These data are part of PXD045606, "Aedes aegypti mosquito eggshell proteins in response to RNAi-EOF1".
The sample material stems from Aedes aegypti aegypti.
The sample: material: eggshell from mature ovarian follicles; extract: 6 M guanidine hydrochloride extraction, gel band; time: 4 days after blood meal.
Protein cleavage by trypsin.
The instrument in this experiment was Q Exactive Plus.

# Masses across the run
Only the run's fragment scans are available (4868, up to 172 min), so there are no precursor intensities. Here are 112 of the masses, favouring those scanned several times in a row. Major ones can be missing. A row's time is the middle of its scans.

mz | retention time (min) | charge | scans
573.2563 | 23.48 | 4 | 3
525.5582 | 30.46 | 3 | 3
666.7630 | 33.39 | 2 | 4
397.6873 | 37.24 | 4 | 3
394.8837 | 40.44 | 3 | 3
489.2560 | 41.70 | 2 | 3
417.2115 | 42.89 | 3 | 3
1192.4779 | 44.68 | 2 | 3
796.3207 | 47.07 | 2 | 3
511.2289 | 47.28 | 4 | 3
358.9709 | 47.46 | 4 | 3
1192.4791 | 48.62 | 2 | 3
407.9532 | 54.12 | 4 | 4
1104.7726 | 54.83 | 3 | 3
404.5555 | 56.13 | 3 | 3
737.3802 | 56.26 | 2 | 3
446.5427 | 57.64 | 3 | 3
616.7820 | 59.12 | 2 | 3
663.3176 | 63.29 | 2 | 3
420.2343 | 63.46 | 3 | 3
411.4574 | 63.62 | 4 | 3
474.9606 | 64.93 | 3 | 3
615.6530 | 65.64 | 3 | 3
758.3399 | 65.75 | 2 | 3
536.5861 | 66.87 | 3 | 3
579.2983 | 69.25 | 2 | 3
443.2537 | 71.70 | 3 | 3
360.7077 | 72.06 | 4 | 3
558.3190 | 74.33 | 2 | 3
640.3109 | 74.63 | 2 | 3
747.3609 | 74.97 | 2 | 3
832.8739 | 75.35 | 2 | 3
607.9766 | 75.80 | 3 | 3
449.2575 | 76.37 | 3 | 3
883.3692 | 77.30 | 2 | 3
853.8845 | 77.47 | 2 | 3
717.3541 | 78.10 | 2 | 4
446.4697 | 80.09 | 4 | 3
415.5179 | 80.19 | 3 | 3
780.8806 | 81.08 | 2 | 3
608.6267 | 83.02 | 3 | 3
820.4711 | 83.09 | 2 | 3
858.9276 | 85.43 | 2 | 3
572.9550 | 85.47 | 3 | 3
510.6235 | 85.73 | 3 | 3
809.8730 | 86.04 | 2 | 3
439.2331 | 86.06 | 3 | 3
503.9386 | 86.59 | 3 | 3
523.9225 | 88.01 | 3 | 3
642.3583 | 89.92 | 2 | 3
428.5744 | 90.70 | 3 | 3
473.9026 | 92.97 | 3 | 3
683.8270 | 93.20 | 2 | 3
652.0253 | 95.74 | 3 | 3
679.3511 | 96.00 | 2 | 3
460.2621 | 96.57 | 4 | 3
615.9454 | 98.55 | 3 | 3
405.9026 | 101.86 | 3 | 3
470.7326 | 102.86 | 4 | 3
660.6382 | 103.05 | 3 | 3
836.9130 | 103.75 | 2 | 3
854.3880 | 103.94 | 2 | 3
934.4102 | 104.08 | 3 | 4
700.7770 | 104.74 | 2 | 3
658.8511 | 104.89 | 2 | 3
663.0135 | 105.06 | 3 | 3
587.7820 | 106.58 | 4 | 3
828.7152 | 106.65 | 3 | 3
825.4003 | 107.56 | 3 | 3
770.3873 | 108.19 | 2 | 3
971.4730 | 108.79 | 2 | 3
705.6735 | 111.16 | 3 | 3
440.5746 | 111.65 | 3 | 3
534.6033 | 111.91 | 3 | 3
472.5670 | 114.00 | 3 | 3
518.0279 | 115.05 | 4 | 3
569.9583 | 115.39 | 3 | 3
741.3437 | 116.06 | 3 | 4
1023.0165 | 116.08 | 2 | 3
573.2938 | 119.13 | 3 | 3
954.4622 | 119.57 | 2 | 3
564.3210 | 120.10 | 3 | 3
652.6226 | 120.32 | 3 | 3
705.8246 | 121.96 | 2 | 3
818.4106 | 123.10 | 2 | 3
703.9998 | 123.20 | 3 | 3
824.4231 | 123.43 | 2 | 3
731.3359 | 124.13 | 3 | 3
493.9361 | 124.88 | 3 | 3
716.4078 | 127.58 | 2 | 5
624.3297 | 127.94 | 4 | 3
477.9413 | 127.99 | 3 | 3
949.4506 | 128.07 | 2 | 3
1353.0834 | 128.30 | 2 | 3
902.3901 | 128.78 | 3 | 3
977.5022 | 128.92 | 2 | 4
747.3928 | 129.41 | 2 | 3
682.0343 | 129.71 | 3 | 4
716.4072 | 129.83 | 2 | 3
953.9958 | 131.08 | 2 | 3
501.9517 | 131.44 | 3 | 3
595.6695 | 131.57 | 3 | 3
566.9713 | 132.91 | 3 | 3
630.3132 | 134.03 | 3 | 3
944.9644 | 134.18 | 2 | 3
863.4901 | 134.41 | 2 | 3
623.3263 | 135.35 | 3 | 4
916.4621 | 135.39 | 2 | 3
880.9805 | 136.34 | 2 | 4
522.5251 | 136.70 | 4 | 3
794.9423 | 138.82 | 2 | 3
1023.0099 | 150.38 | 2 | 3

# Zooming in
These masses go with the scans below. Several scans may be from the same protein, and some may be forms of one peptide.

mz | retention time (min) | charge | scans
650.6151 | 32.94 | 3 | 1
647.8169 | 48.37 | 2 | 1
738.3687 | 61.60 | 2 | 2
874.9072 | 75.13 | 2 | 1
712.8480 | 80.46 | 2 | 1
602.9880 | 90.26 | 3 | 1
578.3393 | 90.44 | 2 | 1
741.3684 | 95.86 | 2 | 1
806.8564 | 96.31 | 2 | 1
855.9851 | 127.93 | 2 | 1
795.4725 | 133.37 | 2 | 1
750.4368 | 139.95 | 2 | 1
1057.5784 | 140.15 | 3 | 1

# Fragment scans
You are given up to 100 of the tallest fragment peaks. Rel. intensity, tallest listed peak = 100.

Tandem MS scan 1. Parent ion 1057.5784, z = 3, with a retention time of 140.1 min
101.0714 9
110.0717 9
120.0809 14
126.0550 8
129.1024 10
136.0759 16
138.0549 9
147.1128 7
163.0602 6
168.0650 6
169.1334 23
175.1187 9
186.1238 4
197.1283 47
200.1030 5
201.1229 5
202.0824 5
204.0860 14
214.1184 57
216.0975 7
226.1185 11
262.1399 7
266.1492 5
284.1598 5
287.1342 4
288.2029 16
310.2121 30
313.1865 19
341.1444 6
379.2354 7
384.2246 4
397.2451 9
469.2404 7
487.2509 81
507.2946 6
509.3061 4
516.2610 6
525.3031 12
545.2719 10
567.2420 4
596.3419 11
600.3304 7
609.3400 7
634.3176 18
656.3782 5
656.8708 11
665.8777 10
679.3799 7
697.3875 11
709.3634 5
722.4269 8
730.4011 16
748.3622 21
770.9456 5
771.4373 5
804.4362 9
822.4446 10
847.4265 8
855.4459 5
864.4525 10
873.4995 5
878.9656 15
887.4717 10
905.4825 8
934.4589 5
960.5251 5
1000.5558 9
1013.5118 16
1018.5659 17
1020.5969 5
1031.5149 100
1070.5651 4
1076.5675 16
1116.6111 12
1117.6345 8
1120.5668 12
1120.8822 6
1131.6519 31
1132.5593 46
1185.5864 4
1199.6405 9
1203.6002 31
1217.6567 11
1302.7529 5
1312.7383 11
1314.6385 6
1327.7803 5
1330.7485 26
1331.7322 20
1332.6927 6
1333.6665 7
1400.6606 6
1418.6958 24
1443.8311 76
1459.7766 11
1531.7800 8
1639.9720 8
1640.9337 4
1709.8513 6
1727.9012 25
Call: VNVPVIGGHSGVTIIPVLSQATPSVNFPQDK - confident
Annotation:
imm. Q 101.0714
imm. H 110.0717
imm. F 120.0809
y1-H2O 129.1024
y1 147.1128
int VP-CO 169.1334
a2 186.1238
int VP 197.1283
int QA 200.1030
int VT 201.1229
b2 214.1184
int SQ 216.0975
int PQ 226.1185
y2 262.1399
int PSV-H2O 266.1492
int PSV 284.1598
int SQA 287.1342
int PVI 310.2121
b3 313.1865
int PQD 341.1444
int PVLS 397.2451
y4-H2O 469.2404
y4 487.2509
b5 509.3061
y9++ 516.2610
int PVLSQ 525.3031
int PSVNF 545.2719
int PVLSQA 596.3419
b13-H2O++ 600.3304
b13++ 609.3400
y5 634.3176
b14-H2O++ 656.8708
b14++ 665.8777
b15++ 722.4269
y6 748.3622
b16++ 770.9456
y7 847.4265
y16-H2O++ 855.4459
y16++ 864.4525
b9 873.4995
y8 934.4589
b10 960.5251
y9-H2O 1013.5118
y9 1031.5149
b12 1116.6111
y10 1132.5593
y11-H2O 1185.5864
b13-H2O 1199.6405
y11 1203.6002
b13 1217.6567
a14 1302.7529
b14-H2O 1312.7383
y12-NH3 1314.6385
b14 1330.7485
y13 1418.6958
b15 1443.8311
y14 1531.7800
b17 1639.9720
y16 1727.9012

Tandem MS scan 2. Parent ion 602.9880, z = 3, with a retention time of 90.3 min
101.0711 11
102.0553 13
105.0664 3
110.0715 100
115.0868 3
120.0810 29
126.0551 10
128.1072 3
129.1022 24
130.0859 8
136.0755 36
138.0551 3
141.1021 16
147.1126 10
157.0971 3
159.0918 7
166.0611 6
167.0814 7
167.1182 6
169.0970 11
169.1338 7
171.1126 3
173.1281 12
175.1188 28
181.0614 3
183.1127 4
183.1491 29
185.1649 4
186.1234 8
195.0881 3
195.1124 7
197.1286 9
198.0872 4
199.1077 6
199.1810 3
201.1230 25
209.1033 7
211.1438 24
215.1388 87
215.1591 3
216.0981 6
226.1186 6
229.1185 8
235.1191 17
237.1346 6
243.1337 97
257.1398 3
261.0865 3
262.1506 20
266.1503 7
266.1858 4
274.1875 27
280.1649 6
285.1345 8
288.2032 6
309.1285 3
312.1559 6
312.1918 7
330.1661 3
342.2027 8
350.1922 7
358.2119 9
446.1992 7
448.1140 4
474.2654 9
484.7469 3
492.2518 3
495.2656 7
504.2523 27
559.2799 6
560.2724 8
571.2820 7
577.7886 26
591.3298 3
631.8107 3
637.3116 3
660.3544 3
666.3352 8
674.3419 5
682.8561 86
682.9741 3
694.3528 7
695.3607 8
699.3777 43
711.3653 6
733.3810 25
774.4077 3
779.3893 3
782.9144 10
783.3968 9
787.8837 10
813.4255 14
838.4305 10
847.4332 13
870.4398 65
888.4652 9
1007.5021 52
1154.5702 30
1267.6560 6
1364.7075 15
Call: IEVTPIFHGNPQAEVR - confident
Annotation:
imm. Q 101.0711
imm. E 102.0553
imm. H 110.0715
imm. F 120.0810
int TP-CO 171.1126
int VT-CO 173.1281
y1 175.1188
int VT-H2O 183.1127
int PI-CO 183.1491
int HG 195.0881
int TP 199.1077
int VT 201.1230
int PI 211.1438
a2 215.1388
int PQ 226.1186
int EV 229.1185
b2 243.1337
int FH-CO 257.1398
y2 274.1875
int FH 285.1345
int HGN 309.1285
int EVT-H2O 312.1559
int TPI 312.1918
int EVT 330.1661
b3 342.2027
y6++ 350.1922
int PIF 358.2119
y4 474.2654
y9++ 504.2523
y10++ 577.7886
int PIFHGN 666.3352
y12-NH3++ 674.3419
y12++ 682.8561
b13-NH3++ 694.3528
y6 699.3777
y13++ 733.3810
y14-NH3++ 774.4077
y14++ 782.9144
y7 813.4255
y15-H2O++ 838.4305
y15++ 847.4332
y8 870.4398
y9 1007.5021
y10 1154.5702
y11 1267.6560
y12 1364.7075

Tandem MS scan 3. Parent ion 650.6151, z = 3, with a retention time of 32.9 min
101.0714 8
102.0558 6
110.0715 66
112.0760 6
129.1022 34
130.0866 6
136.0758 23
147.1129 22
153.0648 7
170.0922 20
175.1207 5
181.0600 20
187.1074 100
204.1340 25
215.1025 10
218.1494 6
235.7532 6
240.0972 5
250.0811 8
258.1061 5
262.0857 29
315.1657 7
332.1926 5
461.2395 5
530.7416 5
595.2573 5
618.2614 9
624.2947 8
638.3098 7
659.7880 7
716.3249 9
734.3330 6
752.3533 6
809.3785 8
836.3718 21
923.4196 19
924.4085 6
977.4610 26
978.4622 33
Call: NM(ox)QEIEEHNANYEQGK - confident
Annotation:
imm. Q 101.0714
imm. E 102.0558
imm. H 110.0715
y1-H2O 129.1022
y1-NH3 130.0866
imm. Y 136.0758
y1 147.1129
y2-NH3 187.1074
y2 204.1340
int QE-H2O 240.0972
int QE 258.1061
b2 262.0857
y3-NH3 315.1657
y3 332.1926
y4 461.2395
y9++ 530.7416
y10++ 595.2573
y5 624.2947
y11++ 659.7880
y12++ 716.3249
y7 809.3785
y14-NH3++ 836.3718
y8 923.4196

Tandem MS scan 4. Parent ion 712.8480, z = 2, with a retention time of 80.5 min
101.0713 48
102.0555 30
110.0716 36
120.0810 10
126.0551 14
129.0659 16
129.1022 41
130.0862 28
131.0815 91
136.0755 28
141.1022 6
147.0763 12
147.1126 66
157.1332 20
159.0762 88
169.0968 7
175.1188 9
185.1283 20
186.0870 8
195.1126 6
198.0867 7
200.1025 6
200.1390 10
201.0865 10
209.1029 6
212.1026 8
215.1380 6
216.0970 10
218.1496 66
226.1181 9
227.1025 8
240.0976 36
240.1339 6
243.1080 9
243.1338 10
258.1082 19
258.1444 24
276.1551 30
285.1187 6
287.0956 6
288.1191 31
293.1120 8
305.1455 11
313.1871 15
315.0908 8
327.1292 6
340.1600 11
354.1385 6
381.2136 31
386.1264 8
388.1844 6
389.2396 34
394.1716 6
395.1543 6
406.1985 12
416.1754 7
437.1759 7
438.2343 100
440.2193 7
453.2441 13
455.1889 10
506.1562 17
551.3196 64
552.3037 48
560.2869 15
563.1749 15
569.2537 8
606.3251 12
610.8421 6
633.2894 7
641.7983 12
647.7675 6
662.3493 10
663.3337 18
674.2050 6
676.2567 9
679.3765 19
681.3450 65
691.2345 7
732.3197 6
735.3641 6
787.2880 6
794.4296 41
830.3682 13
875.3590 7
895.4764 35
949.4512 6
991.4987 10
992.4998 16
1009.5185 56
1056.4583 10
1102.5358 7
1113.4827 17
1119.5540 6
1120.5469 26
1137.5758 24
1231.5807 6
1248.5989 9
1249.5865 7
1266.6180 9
Call: SAEQNTIEYLEK - confident
Annotation:
imm. Q 101.0713
imm. E 102.0555
y1-H2O 129.1022
y1-NH3 130.0862
a2 131.0815
imm. Y 136.0755
y1 147.1126
b2 159.0762
int NT-H2O 198.0867
int AE 201.0865
int TI 215.1380
int NT 216.0970
int EQ-H2O 240.0976
int QN 243.1080
int IE 243.1338
int EQ 258.1082
y2-H2O 258.1444
y2 276.1551
b3 288.1191
int EY 293.1120
a4 388.1844
y3 389.2396
int IEY 406.1985
b4 416.1754
y4 552.3037
y9-H2O++ 560.2869
y5-H2O 663.3337
y5 681.3450
y6 794.4296
y7 895.4764
y8-NH3 992.4998
y8 1009.5185
y9-NH3 1120.5469
y9 1137.5758
y10-H2O 1248.5989
y10-NH3 1249.5865
y10 1266.6180

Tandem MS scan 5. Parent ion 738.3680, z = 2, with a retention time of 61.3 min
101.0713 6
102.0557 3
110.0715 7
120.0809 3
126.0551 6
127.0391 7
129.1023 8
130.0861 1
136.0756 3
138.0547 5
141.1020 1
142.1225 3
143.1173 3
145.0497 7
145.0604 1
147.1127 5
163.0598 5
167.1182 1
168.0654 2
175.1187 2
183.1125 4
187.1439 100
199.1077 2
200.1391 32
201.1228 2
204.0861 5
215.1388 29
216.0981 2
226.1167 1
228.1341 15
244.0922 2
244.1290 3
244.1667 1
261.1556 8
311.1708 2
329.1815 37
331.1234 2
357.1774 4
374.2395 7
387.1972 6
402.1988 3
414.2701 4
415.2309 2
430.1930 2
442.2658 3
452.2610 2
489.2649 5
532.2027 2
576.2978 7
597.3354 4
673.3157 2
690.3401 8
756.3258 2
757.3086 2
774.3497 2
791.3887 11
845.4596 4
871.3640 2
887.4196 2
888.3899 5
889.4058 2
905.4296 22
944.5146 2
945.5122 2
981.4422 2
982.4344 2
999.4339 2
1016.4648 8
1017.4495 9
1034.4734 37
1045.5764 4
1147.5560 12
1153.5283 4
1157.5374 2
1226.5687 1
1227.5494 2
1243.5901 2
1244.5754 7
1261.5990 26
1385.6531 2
Call: TINIENTNSDLNK - confident
Annotation:
imm. E 102.0557
y1-H2O 129.1023
y1-NH3 130.0861
y1 147.1127
a2 187.1439
int IN-CO 200.1391
b2 215.1388
int NT 216.0981
int IN 228.1341
int EN 244.0922
y2-NH3 244.1290
y2 261.1556
b3-H2O 311.1708
b3 329.1815
int NIE 357.1774
y3 374.2395
a4 414.2701
int NSDL 430.1930
b4 442.2658
y4 489.2649
y5 576.2978
y6-NH3 673.3157
y6 690.3401
y7 791.3887
y8-H2O 887.4196
y8 905.4296
y9-H2O 1016.4648
y9-NH3 1017.4495
y9 1034.4734
y10 1147.5560
y11-H2O 1243.5901
y11-NH3 1244.5754
y11 1261.5990

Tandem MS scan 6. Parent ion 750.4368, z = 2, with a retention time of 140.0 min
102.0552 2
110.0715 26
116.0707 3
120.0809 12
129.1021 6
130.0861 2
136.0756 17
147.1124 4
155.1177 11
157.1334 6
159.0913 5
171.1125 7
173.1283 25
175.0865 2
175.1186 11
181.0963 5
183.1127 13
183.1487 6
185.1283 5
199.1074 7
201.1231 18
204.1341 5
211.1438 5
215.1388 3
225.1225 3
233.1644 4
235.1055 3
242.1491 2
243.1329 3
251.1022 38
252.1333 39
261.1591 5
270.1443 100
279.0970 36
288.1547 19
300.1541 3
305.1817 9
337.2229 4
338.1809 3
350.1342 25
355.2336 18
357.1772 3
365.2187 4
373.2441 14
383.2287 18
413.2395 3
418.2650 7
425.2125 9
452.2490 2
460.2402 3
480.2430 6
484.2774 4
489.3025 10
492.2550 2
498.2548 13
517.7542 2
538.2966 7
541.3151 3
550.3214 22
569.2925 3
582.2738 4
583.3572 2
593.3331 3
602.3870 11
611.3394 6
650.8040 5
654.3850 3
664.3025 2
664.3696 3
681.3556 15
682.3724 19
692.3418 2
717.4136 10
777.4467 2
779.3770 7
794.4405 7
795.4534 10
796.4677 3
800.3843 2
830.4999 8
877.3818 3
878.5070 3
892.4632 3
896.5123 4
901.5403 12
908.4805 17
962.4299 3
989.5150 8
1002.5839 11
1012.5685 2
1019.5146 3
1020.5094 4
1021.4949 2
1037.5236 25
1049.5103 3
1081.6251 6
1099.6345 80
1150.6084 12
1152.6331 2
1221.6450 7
Call: LSSIPTALDLALTGK - confident
Annotation:
y1-H2O 129.1021
y1-NH3 130.0861
y1 147.1124
a2 173.1283
b2-H2O 183.1127
b2 201.1231
y2 204.1341
b3-H2O 270.1443
b3 288.1547
int ALD 300.1541
y3 305.1817
b4-H2O 383.2287
int ALDL 413.2395
y4 418.2650
y5 489.3025
int PTALD 498.2548
y11-H2O++ 541.3151
y11++ 550.3214
y6 602.3870
int PTALDL 611.3394
y7 717.4136
y8 830.4999
y9 901.5403
y10 1002.5839
y11-H2O 1081.6251
y11 1099.6345
Looks chimeric with: IFLAPIYNGSGEPLSFNQQR (3+, m/z 751.05): y1 175.1186, b2 261.1591, y5 692.3418, y6 779.3770, y7 892.4632, y8 989.5150

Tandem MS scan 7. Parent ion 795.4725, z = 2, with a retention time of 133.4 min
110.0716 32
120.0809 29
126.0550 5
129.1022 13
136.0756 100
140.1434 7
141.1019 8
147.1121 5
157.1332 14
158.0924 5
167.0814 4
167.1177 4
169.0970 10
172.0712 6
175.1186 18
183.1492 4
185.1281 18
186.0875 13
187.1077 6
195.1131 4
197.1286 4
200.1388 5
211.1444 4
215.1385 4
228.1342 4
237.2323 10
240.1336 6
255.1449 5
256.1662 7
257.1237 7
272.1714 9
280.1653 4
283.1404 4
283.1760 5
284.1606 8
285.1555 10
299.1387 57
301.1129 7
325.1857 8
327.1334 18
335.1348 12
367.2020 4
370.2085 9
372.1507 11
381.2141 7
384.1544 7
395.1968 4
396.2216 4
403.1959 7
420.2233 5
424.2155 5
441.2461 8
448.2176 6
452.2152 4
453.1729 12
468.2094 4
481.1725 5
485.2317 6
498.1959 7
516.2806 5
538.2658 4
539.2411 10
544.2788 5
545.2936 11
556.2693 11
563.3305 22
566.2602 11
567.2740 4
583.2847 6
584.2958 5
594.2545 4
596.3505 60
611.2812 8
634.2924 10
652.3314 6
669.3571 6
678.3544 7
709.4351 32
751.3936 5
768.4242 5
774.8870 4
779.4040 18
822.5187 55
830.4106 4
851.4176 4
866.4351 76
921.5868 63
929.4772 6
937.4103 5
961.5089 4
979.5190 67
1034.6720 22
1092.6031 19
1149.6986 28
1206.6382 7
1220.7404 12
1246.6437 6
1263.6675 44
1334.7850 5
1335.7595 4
Call: ALANADIVIIPAGVPR - confident
Annotation:
a2 157.1332
y1-NH3 158.0924
b2-H2O 167.1177
y1 175.1186
b2 185.1281
int AGV 228.1342
y2-NH3 255.1449
b3 256.1662
int ANA 257.1237
y2 272.1714
int NAD 301.1129
int PAGV 325.1857
b4 370.2085
int ANAD 372.1507
b5-NH3 424.2155
b5 441.2461
b6-H2O 538.2658
b6-NH3 539.2411
b6 556.2693
y6 596.3505
b7-NH3 652.3314
b7 669.3571
y7 709.4351
b8-NH3 751.3936
b8 768.4242
y8 822.5187
y9 921.5868
y10 1034.6720
y11 1149.6986
y12 1220.7404
y13 1334.7850
Looks chimeric with: YYGNLLSTDQFLR (2+, m/z 795.40): b2 327.1334, b3 384.1544, b4 498.1959, y4 563.3305, b5 611.2812, y5 678.3544, y6 779.4040, y7 866.4351, y8 979.5190, y9 1092.6031, y11 1263.6675

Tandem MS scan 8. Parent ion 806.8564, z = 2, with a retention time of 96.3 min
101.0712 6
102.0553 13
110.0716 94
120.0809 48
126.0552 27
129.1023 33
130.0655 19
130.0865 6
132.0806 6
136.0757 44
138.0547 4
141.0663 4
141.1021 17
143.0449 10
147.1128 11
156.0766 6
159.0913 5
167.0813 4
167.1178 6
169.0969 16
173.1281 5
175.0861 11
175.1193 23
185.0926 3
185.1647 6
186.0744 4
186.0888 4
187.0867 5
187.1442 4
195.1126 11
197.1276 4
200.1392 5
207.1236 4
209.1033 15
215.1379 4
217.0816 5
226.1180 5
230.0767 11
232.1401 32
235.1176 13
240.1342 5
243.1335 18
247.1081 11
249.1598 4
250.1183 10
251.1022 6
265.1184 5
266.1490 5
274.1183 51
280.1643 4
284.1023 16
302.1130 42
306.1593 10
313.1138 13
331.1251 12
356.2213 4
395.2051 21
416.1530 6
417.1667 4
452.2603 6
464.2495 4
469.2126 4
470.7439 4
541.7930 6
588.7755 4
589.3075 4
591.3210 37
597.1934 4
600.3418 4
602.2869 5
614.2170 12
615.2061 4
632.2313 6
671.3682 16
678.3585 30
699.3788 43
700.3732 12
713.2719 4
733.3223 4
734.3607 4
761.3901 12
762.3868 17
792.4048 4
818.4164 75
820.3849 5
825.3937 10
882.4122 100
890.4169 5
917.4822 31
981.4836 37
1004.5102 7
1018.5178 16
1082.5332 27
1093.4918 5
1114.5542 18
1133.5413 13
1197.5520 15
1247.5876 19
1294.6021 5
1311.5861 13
Call: DWNDTVGM(ox)SPVYGR - confident
Annotation:
imm. Y 136.0757
imm. W 159.0913
y1 175.1193
y2 232.1401
a2 274.1183
b2-H2O 284.1023
b2 302.1130
int NDT-H2O 313.1138
int NDT 331.1251
y3 395.2051
b3 416.1530
y5 591.3210
b5-H2O 614.2170
b5-NH3 615.2061
b5 632.2313
y6 678.3585
y7-CH4SO 761.3901
y8-CH4SO 818.4164
y7 825.3937
y8 882.4122
y9-CH4SO 917.4822
y9 981.4836
y10 1082.5332
y11 1197.5520
y12 1311.5861

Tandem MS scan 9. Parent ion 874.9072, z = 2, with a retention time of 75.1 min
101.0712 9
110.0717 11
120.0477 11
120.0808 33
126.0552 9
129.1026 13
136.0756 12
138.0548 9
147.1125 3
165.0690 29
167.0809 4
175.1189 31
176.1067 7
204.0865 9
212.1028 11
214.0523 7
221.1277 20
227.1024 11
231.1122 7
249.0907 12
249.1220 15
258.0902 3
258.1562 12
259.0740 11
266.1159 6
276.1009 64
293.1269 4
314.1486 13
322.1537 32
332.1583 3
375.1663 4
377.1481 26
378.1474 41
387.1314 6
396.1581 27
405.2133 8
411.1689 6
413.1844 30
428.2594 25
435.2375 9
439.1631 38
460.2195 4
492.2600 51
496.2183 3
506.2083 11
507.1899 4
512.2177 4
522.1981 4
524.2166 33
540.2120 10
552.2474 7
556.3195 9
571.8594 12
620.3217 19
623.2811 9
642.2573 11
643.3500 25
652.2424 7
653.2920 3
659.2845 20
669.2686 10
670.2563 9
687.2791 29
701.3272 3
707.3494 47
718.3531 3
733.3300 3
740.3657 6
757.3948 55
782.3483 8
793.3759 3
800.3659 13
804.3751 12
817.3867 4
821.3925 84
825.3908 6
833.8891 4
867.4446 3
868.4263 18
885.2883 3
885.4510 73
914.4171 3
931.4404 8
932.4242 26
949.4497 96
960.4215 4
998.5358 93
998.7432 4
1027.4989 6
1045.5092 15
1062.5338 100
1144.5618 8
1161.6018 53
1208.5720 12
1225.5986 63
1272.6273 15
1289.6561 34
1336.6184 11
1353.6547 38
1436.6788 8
Call: FTM(ox)QYLQNSQGIM(ox)R - confident
Annotation:
imm. Q 101.0712
imm. F 120.0808
imm. Y 136.0756
y1 175.1189
a2 221.1277
b2-H2O 231.1122
int TM(ox) 249.0907
b2 249.1220
y2-CH4SO 258.1562
int M(ox)Q 276.1009
y2 322.1537
b3-CH4SO 332.1583
int TM(ox)Q 377.1481
b3-H2O 378.1474
b3 396.1581
int QYL 405.2133
y4-CH4SO 428.2594
y3 435.2375
int M(ox)QY 439.1631
b4-CH4SO 460.2195
y4 492.2600
a4 496.2183
b4-H2O 506.2083
b4-NH3 507.1899
b4 524.2166
int TM(ox)QY 540.2120
int M(ox)QYL 552.2474
y5-CH4SO 556.3195
y5 620.3217
b5-CH4SO 623.2811
y6-CH4SO 643.3500
a5 659.2845
b5-H2O 669.2686
b5-NH3 670.2563
b5 687.2791
y6 707.3494
y7-CH4SO 757.3948
b6-H2O 782.3483
b6 800.3659
y7 821.3925
y8-CH4SO 885.4510
y8-H2O 931.4404
y8-NH3 932.4242
y8 949.4497
y9-CH4SO 998.5358
y9-NH3 1045.5092
y9 1062.5338
y10-CH4SO 1161.6018
y10-NH3 1208.5720
y10 1225.5986
y11-CH4SO 1289.6561
y11-NH3 1336.6184
y11 1353.6547

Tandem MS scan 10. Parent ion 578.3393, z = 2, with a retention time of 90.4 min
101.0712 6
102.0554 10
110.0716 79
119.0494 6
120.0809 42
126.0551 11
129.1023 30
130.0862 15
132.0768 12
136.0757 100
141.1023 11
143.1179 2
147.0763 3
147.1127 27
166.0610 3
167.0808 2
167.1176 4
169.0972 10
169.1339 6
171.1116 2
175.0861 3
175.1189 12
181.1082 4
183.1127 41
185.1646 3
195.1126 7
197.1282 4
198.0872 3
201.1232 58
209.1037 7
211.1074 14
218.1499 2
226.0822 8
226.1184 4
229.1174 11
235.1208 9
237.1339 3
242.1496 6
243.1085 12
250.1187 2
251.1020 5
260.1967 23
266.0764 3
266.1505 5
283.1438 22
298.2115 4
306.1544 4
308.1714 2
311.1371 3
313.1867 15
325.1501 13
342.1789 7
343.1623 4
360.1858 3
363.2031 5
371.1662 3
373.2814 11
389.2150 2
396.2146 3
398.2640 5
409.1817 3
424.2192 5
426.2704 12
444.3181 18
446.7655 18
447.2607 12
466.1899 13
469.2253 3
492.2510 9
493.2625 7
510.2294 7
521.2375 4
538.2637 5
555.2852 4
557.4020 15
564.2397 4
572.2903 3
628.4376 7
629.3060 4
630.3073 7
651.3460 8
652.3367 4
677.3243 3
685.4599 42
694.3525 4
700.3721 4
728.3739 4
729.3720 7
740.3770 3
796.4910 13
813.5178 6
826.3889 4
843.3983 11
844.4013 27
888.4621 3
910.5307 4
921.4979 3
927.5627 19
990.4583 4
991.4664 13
Call: EVNQGALAILK - confident
Annotation:
imm. Q 101.0712
a1 102.0554
y1-H2O 129.1023
y1-NH3 130.0862
y1 147.1127
a2 201.1232
b2-H2O 211.1074
b2 229.1174
int GAL 242.1496
y2 260.1967
int LAI 298.2115
int GALA 313.1867
b3-H2O 325.1501
int VNQ 342.1789
b3 343.1623
int NQGA 371.1662
y3 373.2814
y4 444.3181
b5-H2O 510.2294
y5 557.4020
y6 628.4376
y7 685.4599
b7-H2O 694.3525
y8-NH3 796.4910
y8 813.5178
y9-NH3 910.5307
y9 927.5627

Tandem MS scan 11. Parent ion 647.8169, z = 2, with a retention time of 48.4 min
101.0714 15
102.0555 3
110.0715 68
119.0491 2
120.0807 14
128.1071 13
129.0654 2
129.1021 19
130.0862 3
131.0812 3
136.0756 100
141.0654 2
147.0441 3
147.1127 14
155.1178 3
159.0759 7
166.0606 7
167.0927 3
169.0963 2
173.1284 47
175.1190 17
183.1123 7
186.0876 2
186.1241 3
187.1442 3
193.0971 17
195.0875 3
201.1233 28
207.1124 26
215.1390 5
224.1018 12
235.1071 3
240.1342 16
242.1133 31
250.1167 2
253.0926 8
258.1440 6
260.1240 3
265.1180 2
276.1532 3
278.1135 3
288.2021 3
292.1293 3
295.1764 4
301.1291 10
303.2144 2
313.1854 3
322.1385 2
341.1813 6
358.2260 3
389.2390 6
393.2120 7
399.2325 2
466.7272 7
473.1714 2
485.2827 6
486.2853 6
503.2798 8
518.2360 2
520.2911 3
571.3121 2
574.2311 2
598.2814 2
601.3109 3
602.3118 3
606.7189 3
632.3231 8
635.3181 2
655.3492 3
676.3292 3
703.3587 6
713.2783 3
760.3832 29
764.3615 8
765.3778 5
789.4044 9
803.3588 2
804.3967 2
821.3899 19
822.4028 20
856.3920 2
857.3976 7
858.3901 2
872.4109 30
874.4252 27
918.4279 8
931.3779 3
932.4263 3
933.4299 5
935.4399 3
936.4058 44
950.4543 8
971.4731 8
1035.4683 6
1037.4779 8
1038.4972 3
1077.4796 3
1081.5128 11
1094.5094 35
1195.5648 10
Call: VTGYNGAENLEK - confident
Annotation:
imm. E 102.0555
y1-H2O 129.1021
y1-NH3 130.0862
imm. Y 136.0756
y1 147.1127
a2 173.1284
b2-H2O 183.1123
b2 201.1233
b3-H2O 240.1342
b3 258.1440
y2 276.1532
int TGY 322.1385
y3 389.2390
y4 503.2798
y11++ 598.2814
y5 632.3231
y6 703.3587
y7 760.3832
y8-NH3 857.3976
y8 874.4252
y9 1037.4779
y10-NH3 1077.4796
y10 1094.5094
y11 1195.5648

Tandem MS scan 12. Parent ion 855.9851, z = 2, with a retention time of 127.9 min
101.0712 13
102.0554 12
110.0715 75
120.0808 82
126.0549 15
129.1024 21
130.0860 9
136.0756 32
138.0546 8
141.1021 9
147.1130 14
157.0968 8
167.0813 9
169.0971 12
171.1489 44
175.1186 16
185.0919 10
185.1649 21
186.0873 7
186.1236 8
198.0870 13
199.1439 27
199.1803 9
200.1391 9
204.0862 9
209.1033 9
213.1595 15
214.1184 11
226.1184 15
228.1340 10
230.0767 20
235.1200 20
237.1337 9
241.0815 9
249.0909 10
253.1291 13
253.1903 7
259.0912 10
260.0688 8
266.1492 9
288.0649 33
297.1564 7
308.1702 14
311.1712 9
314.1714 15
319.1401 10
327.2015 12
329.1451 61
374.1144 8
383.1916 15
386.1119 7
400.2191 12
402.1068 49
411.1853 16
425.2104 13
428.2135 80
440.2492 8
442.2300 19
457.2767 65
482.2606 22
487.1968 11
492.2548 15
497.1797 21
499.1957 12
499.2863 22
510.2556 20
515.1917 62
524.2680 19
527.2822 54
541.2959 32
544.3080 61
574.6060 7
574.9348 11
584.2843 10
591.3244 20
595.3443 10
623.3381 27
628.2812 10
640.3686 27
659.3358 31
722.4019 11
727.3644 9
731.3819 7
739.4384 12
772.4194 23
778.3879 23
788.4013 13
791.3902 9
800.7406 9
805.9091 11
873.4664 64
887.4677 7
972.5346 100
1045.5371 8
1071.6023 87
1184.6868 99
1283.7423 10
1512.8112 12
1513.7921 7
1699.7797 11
Call: VVDNVLVVTLDSPNVK - confident
Annotation:
y1-H2O 129.1024
y1-NH3 130.0860
y1 147.1130
int SP-CO 157.0968
int SP-H2O 167.0813
a2 171.1489
int SP 185.0919
int VL-CO 185.1649
int NV-CO 186.1236
b2 199.1439
int VL 213.1595
int NV 214.1184
int DN 230.0767
int PNV 311.1712
b3 314.1714
int NVL 327.2015
int VDN 329.1451
a4 400.2191
b4-NH3 411.1853
b4 428.2135
y4-NH3 440.2492
int DNVL 442.2300
y4 457.2767
a5 499.2863
b5-NH3 510.2556
b5 527.2822
y5 544.3080
b6-NH3 623.3381
b6 640.3686
y6 659.3358
b7-NH3 722.4019
b7 739.4384
y7 772.4194
y8 873.4664
y9 972.5346
y10 1071.6023
y11 1184.6868

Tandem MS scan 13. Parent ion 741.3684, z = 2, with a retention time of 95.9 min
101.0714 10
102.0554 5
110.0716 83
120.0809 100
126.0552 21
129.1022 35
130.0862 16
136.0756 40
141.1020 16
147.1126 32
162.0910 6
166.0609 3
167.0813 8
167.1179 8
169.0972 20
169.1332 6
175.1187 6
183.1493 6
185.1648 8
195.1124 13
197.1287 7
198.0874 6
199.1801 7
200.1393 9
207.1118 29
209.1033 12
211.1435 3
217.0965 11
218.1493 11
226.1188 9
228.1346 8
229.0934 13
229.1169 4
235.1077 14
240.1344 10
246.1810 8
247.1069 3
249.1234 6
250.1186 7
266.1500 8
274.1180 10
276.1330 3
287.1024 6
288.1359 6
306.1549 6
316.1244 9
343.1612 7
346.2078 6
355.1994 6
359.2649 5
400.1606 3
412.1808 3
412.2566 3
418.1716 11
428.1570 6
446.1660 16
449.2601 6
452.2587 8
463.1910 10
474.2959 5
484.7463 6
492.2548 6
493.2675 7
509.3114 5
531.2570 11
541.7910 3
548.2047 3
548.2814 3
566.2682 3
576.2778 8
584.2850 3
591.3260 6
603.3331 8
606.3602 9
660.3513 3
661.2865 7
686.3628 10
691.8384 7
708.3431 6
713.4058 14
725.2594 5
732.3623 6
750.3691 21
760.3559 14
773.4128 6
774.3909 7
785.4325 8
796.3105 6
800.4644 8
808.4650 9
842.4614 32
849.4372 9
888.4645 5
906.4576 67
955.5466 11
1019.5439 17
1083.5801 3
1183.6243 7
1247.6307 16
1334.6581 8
Call: FSGGNLGVM(ox)EDLVK - confident
Annotation:
imm. E 102.0554
imm. F 120.0809
y1-H2O 129.1022
y1-NH3 130.0862
y1 147.1126
a2 207.1118
b2-H2O 217.0965
int GGN 229.0934
b2 235.1077
y2 246.1810
b3-H2O 274.1180
int SGGN 316.1244
y3 359.2649
b5-NH3 446.1660
b5 463.1910
y4 474.2959
a6 548.2814
b6 576.2778
y5 603.3331
b8 732.3623
y6 750.3691
y8-CH4SO 842.4614
y7 849.4372
y8 906.4576
y9-CH4SO 955.5466
y9 1019.5439
y12-CH4SO 1183.6243
y12 1247.6307
y13 1334.6581

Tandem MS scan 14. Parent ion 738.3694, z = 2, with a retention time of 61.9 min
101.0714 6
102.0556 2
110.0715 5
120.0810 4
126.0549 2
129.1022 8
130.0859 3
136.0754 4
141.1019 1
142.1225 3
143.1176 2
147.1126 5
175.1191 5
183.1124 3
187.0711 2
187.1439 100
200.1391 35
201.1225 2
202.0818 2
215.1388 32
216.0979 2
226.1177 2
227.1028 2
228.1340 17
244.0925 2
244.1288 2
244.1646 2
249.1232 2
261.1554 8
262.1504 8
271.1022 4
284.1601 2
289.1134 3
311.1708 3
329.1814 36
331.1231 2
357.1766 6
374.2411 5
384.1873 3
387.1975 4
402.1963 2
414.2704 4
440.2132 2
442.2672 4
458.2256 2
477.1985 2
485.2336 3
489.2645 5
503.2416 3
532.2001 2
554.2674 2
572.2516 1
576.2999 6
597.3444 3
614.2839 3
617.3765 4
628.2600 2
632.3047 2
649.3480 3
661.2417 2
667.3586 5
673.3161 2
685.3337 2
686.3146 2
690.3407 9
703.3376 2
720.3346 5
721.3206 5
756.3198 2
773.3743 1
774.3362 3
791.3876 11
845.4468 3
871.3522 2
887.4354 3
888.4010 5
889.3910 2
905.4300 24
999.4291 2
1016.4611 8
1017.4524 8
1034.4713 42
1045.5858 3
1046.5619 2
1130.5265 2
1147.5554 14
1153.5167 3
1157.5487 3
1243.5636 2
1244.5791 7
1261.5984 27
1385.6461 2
Same precursor as scan 5. The peaks in common include scan 5's y4, y5, y6, y7, y8, y9, y10 and y11.
Call: TINIENTNSDLNK - confident
Annotation:
imm. E 102.0556
y1-H2O 129.1022
y1-NH3 130.0859
y1 147.1126
a2 187.1439
int IN-CO 200.1391
int NS 202.0818
b2 215.1388
int NT 216.0979
int IN 228.1340
int EN 244.0925
y2-NH3 244.1288
y2 261.1554
b3-H2O 311.1708
b3 329.1814
int NIE 357.1766
y3 374.2411
a4 414.2704
b4 442.2672
int IENT 458.2256
y4 489.2645
y5 576.2999
y6-NH3 673.3161
y6 690.3407
y7-H2O 773.3743
y7 791.3876
y8-NH3 888.4010
y8 905.4300
y9-H2O 1016.4611
y9-NH3 1017.4524
y9 1034.4713
y10-NH3 1130.5265
y10 1147.5554
y11-NH3 1244.5791
y11 1261.5984

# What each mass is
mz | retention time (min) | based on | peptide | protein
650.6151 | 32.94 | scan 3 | NM(ox)QEIEEHNANYEQGK | AAEL002196-PA (Q17IZ6)
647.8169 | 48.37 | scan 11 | VTGYNGAENLEK | Malate dehydrogenase, mitochondrial (Q16ZI5)
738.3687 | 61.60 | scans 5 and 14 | TINIENTNSDLNK | AAEL000837-PA (Q17N08)
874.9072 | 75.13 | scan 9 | FTM(ox)QYLQNSQGIM(ox)R | AAEL002196-PA (Q17IZ6)
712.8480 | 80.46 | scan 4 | SAEQNTIEYLEK | Trifunctional enzyme subunit alpha, mitochondrial (A0A6I8TIN5)
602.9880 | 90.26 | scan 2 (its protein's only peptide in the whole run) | IEVTPIFHGNPQAEVR | Uncharacterized protein (A0A6I8T892) (rests on one peptide)
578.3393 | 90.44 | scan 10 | EVNQGALAILK | Trifunctional enzyme subunit alpha, mitochondrial (A0A6I8TIN5)
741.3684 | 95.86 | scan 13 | FSGGNLGVM(ox)EDLVK | Trifunctional enzyme subunit alpha, mitochondrial (A0A6I8TIN5)
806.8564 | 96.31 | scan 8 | DWNDTVGM(ox)SPVYGR | AAEL000837-PA (Q17N08)
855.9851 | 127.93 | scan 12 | VVDNVLVVTLDSPNVK | Trifunctional enzyme subunit alpha, mitochondrial (A0A6I8TIN5)
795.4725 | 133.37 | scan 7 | ALANADIVIIPAGVPR | Malate dehydrogenase, mitochondrial (Q16ZI5)
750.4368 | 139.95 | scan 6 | LSSIPTALDLALTGK | Trifunctional enzyme subunit alpha, mitochondrial (A0A6I8TIN5)
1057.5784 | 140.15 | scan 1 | VNVPVIGGHSGVTIIPVLSQATPSVNFPQDK | Malate dehydrogenase, mitochondrial (Q16ZI5)

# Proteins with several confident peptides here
- Scans 1, 7 and 11: 3 peptides of Malate dehydrogenase, mitochondrial (AaeL_AAEL008166, Q16ZI5). These scans cover residues 159-186 and 274-304 of its 419 residues.
- Scans 3 and 9: 2 peptides of AAEL002196-PA (AaeL_AAEL002196, Q17IZ6). These scans cover residues 58-73 and 205-218 of its 313 residues.
- Scans 4, 6, 10, 12 and 13: 5 peptides of Trifunctional enzyme subunit alpha, mitochondrial (5572923, A0A6I8TIN5). These scans cover residues 48-63, 194-208, 234-245, 615-628 and 652-662 of its 770 residues.
- Scans 5, 8 and 14: 2 peptides of AAEL000837-PA (AaeL_AAEL000837, Q17N08). These scans cover residues 56-69 and 283-295 of its 306 residues.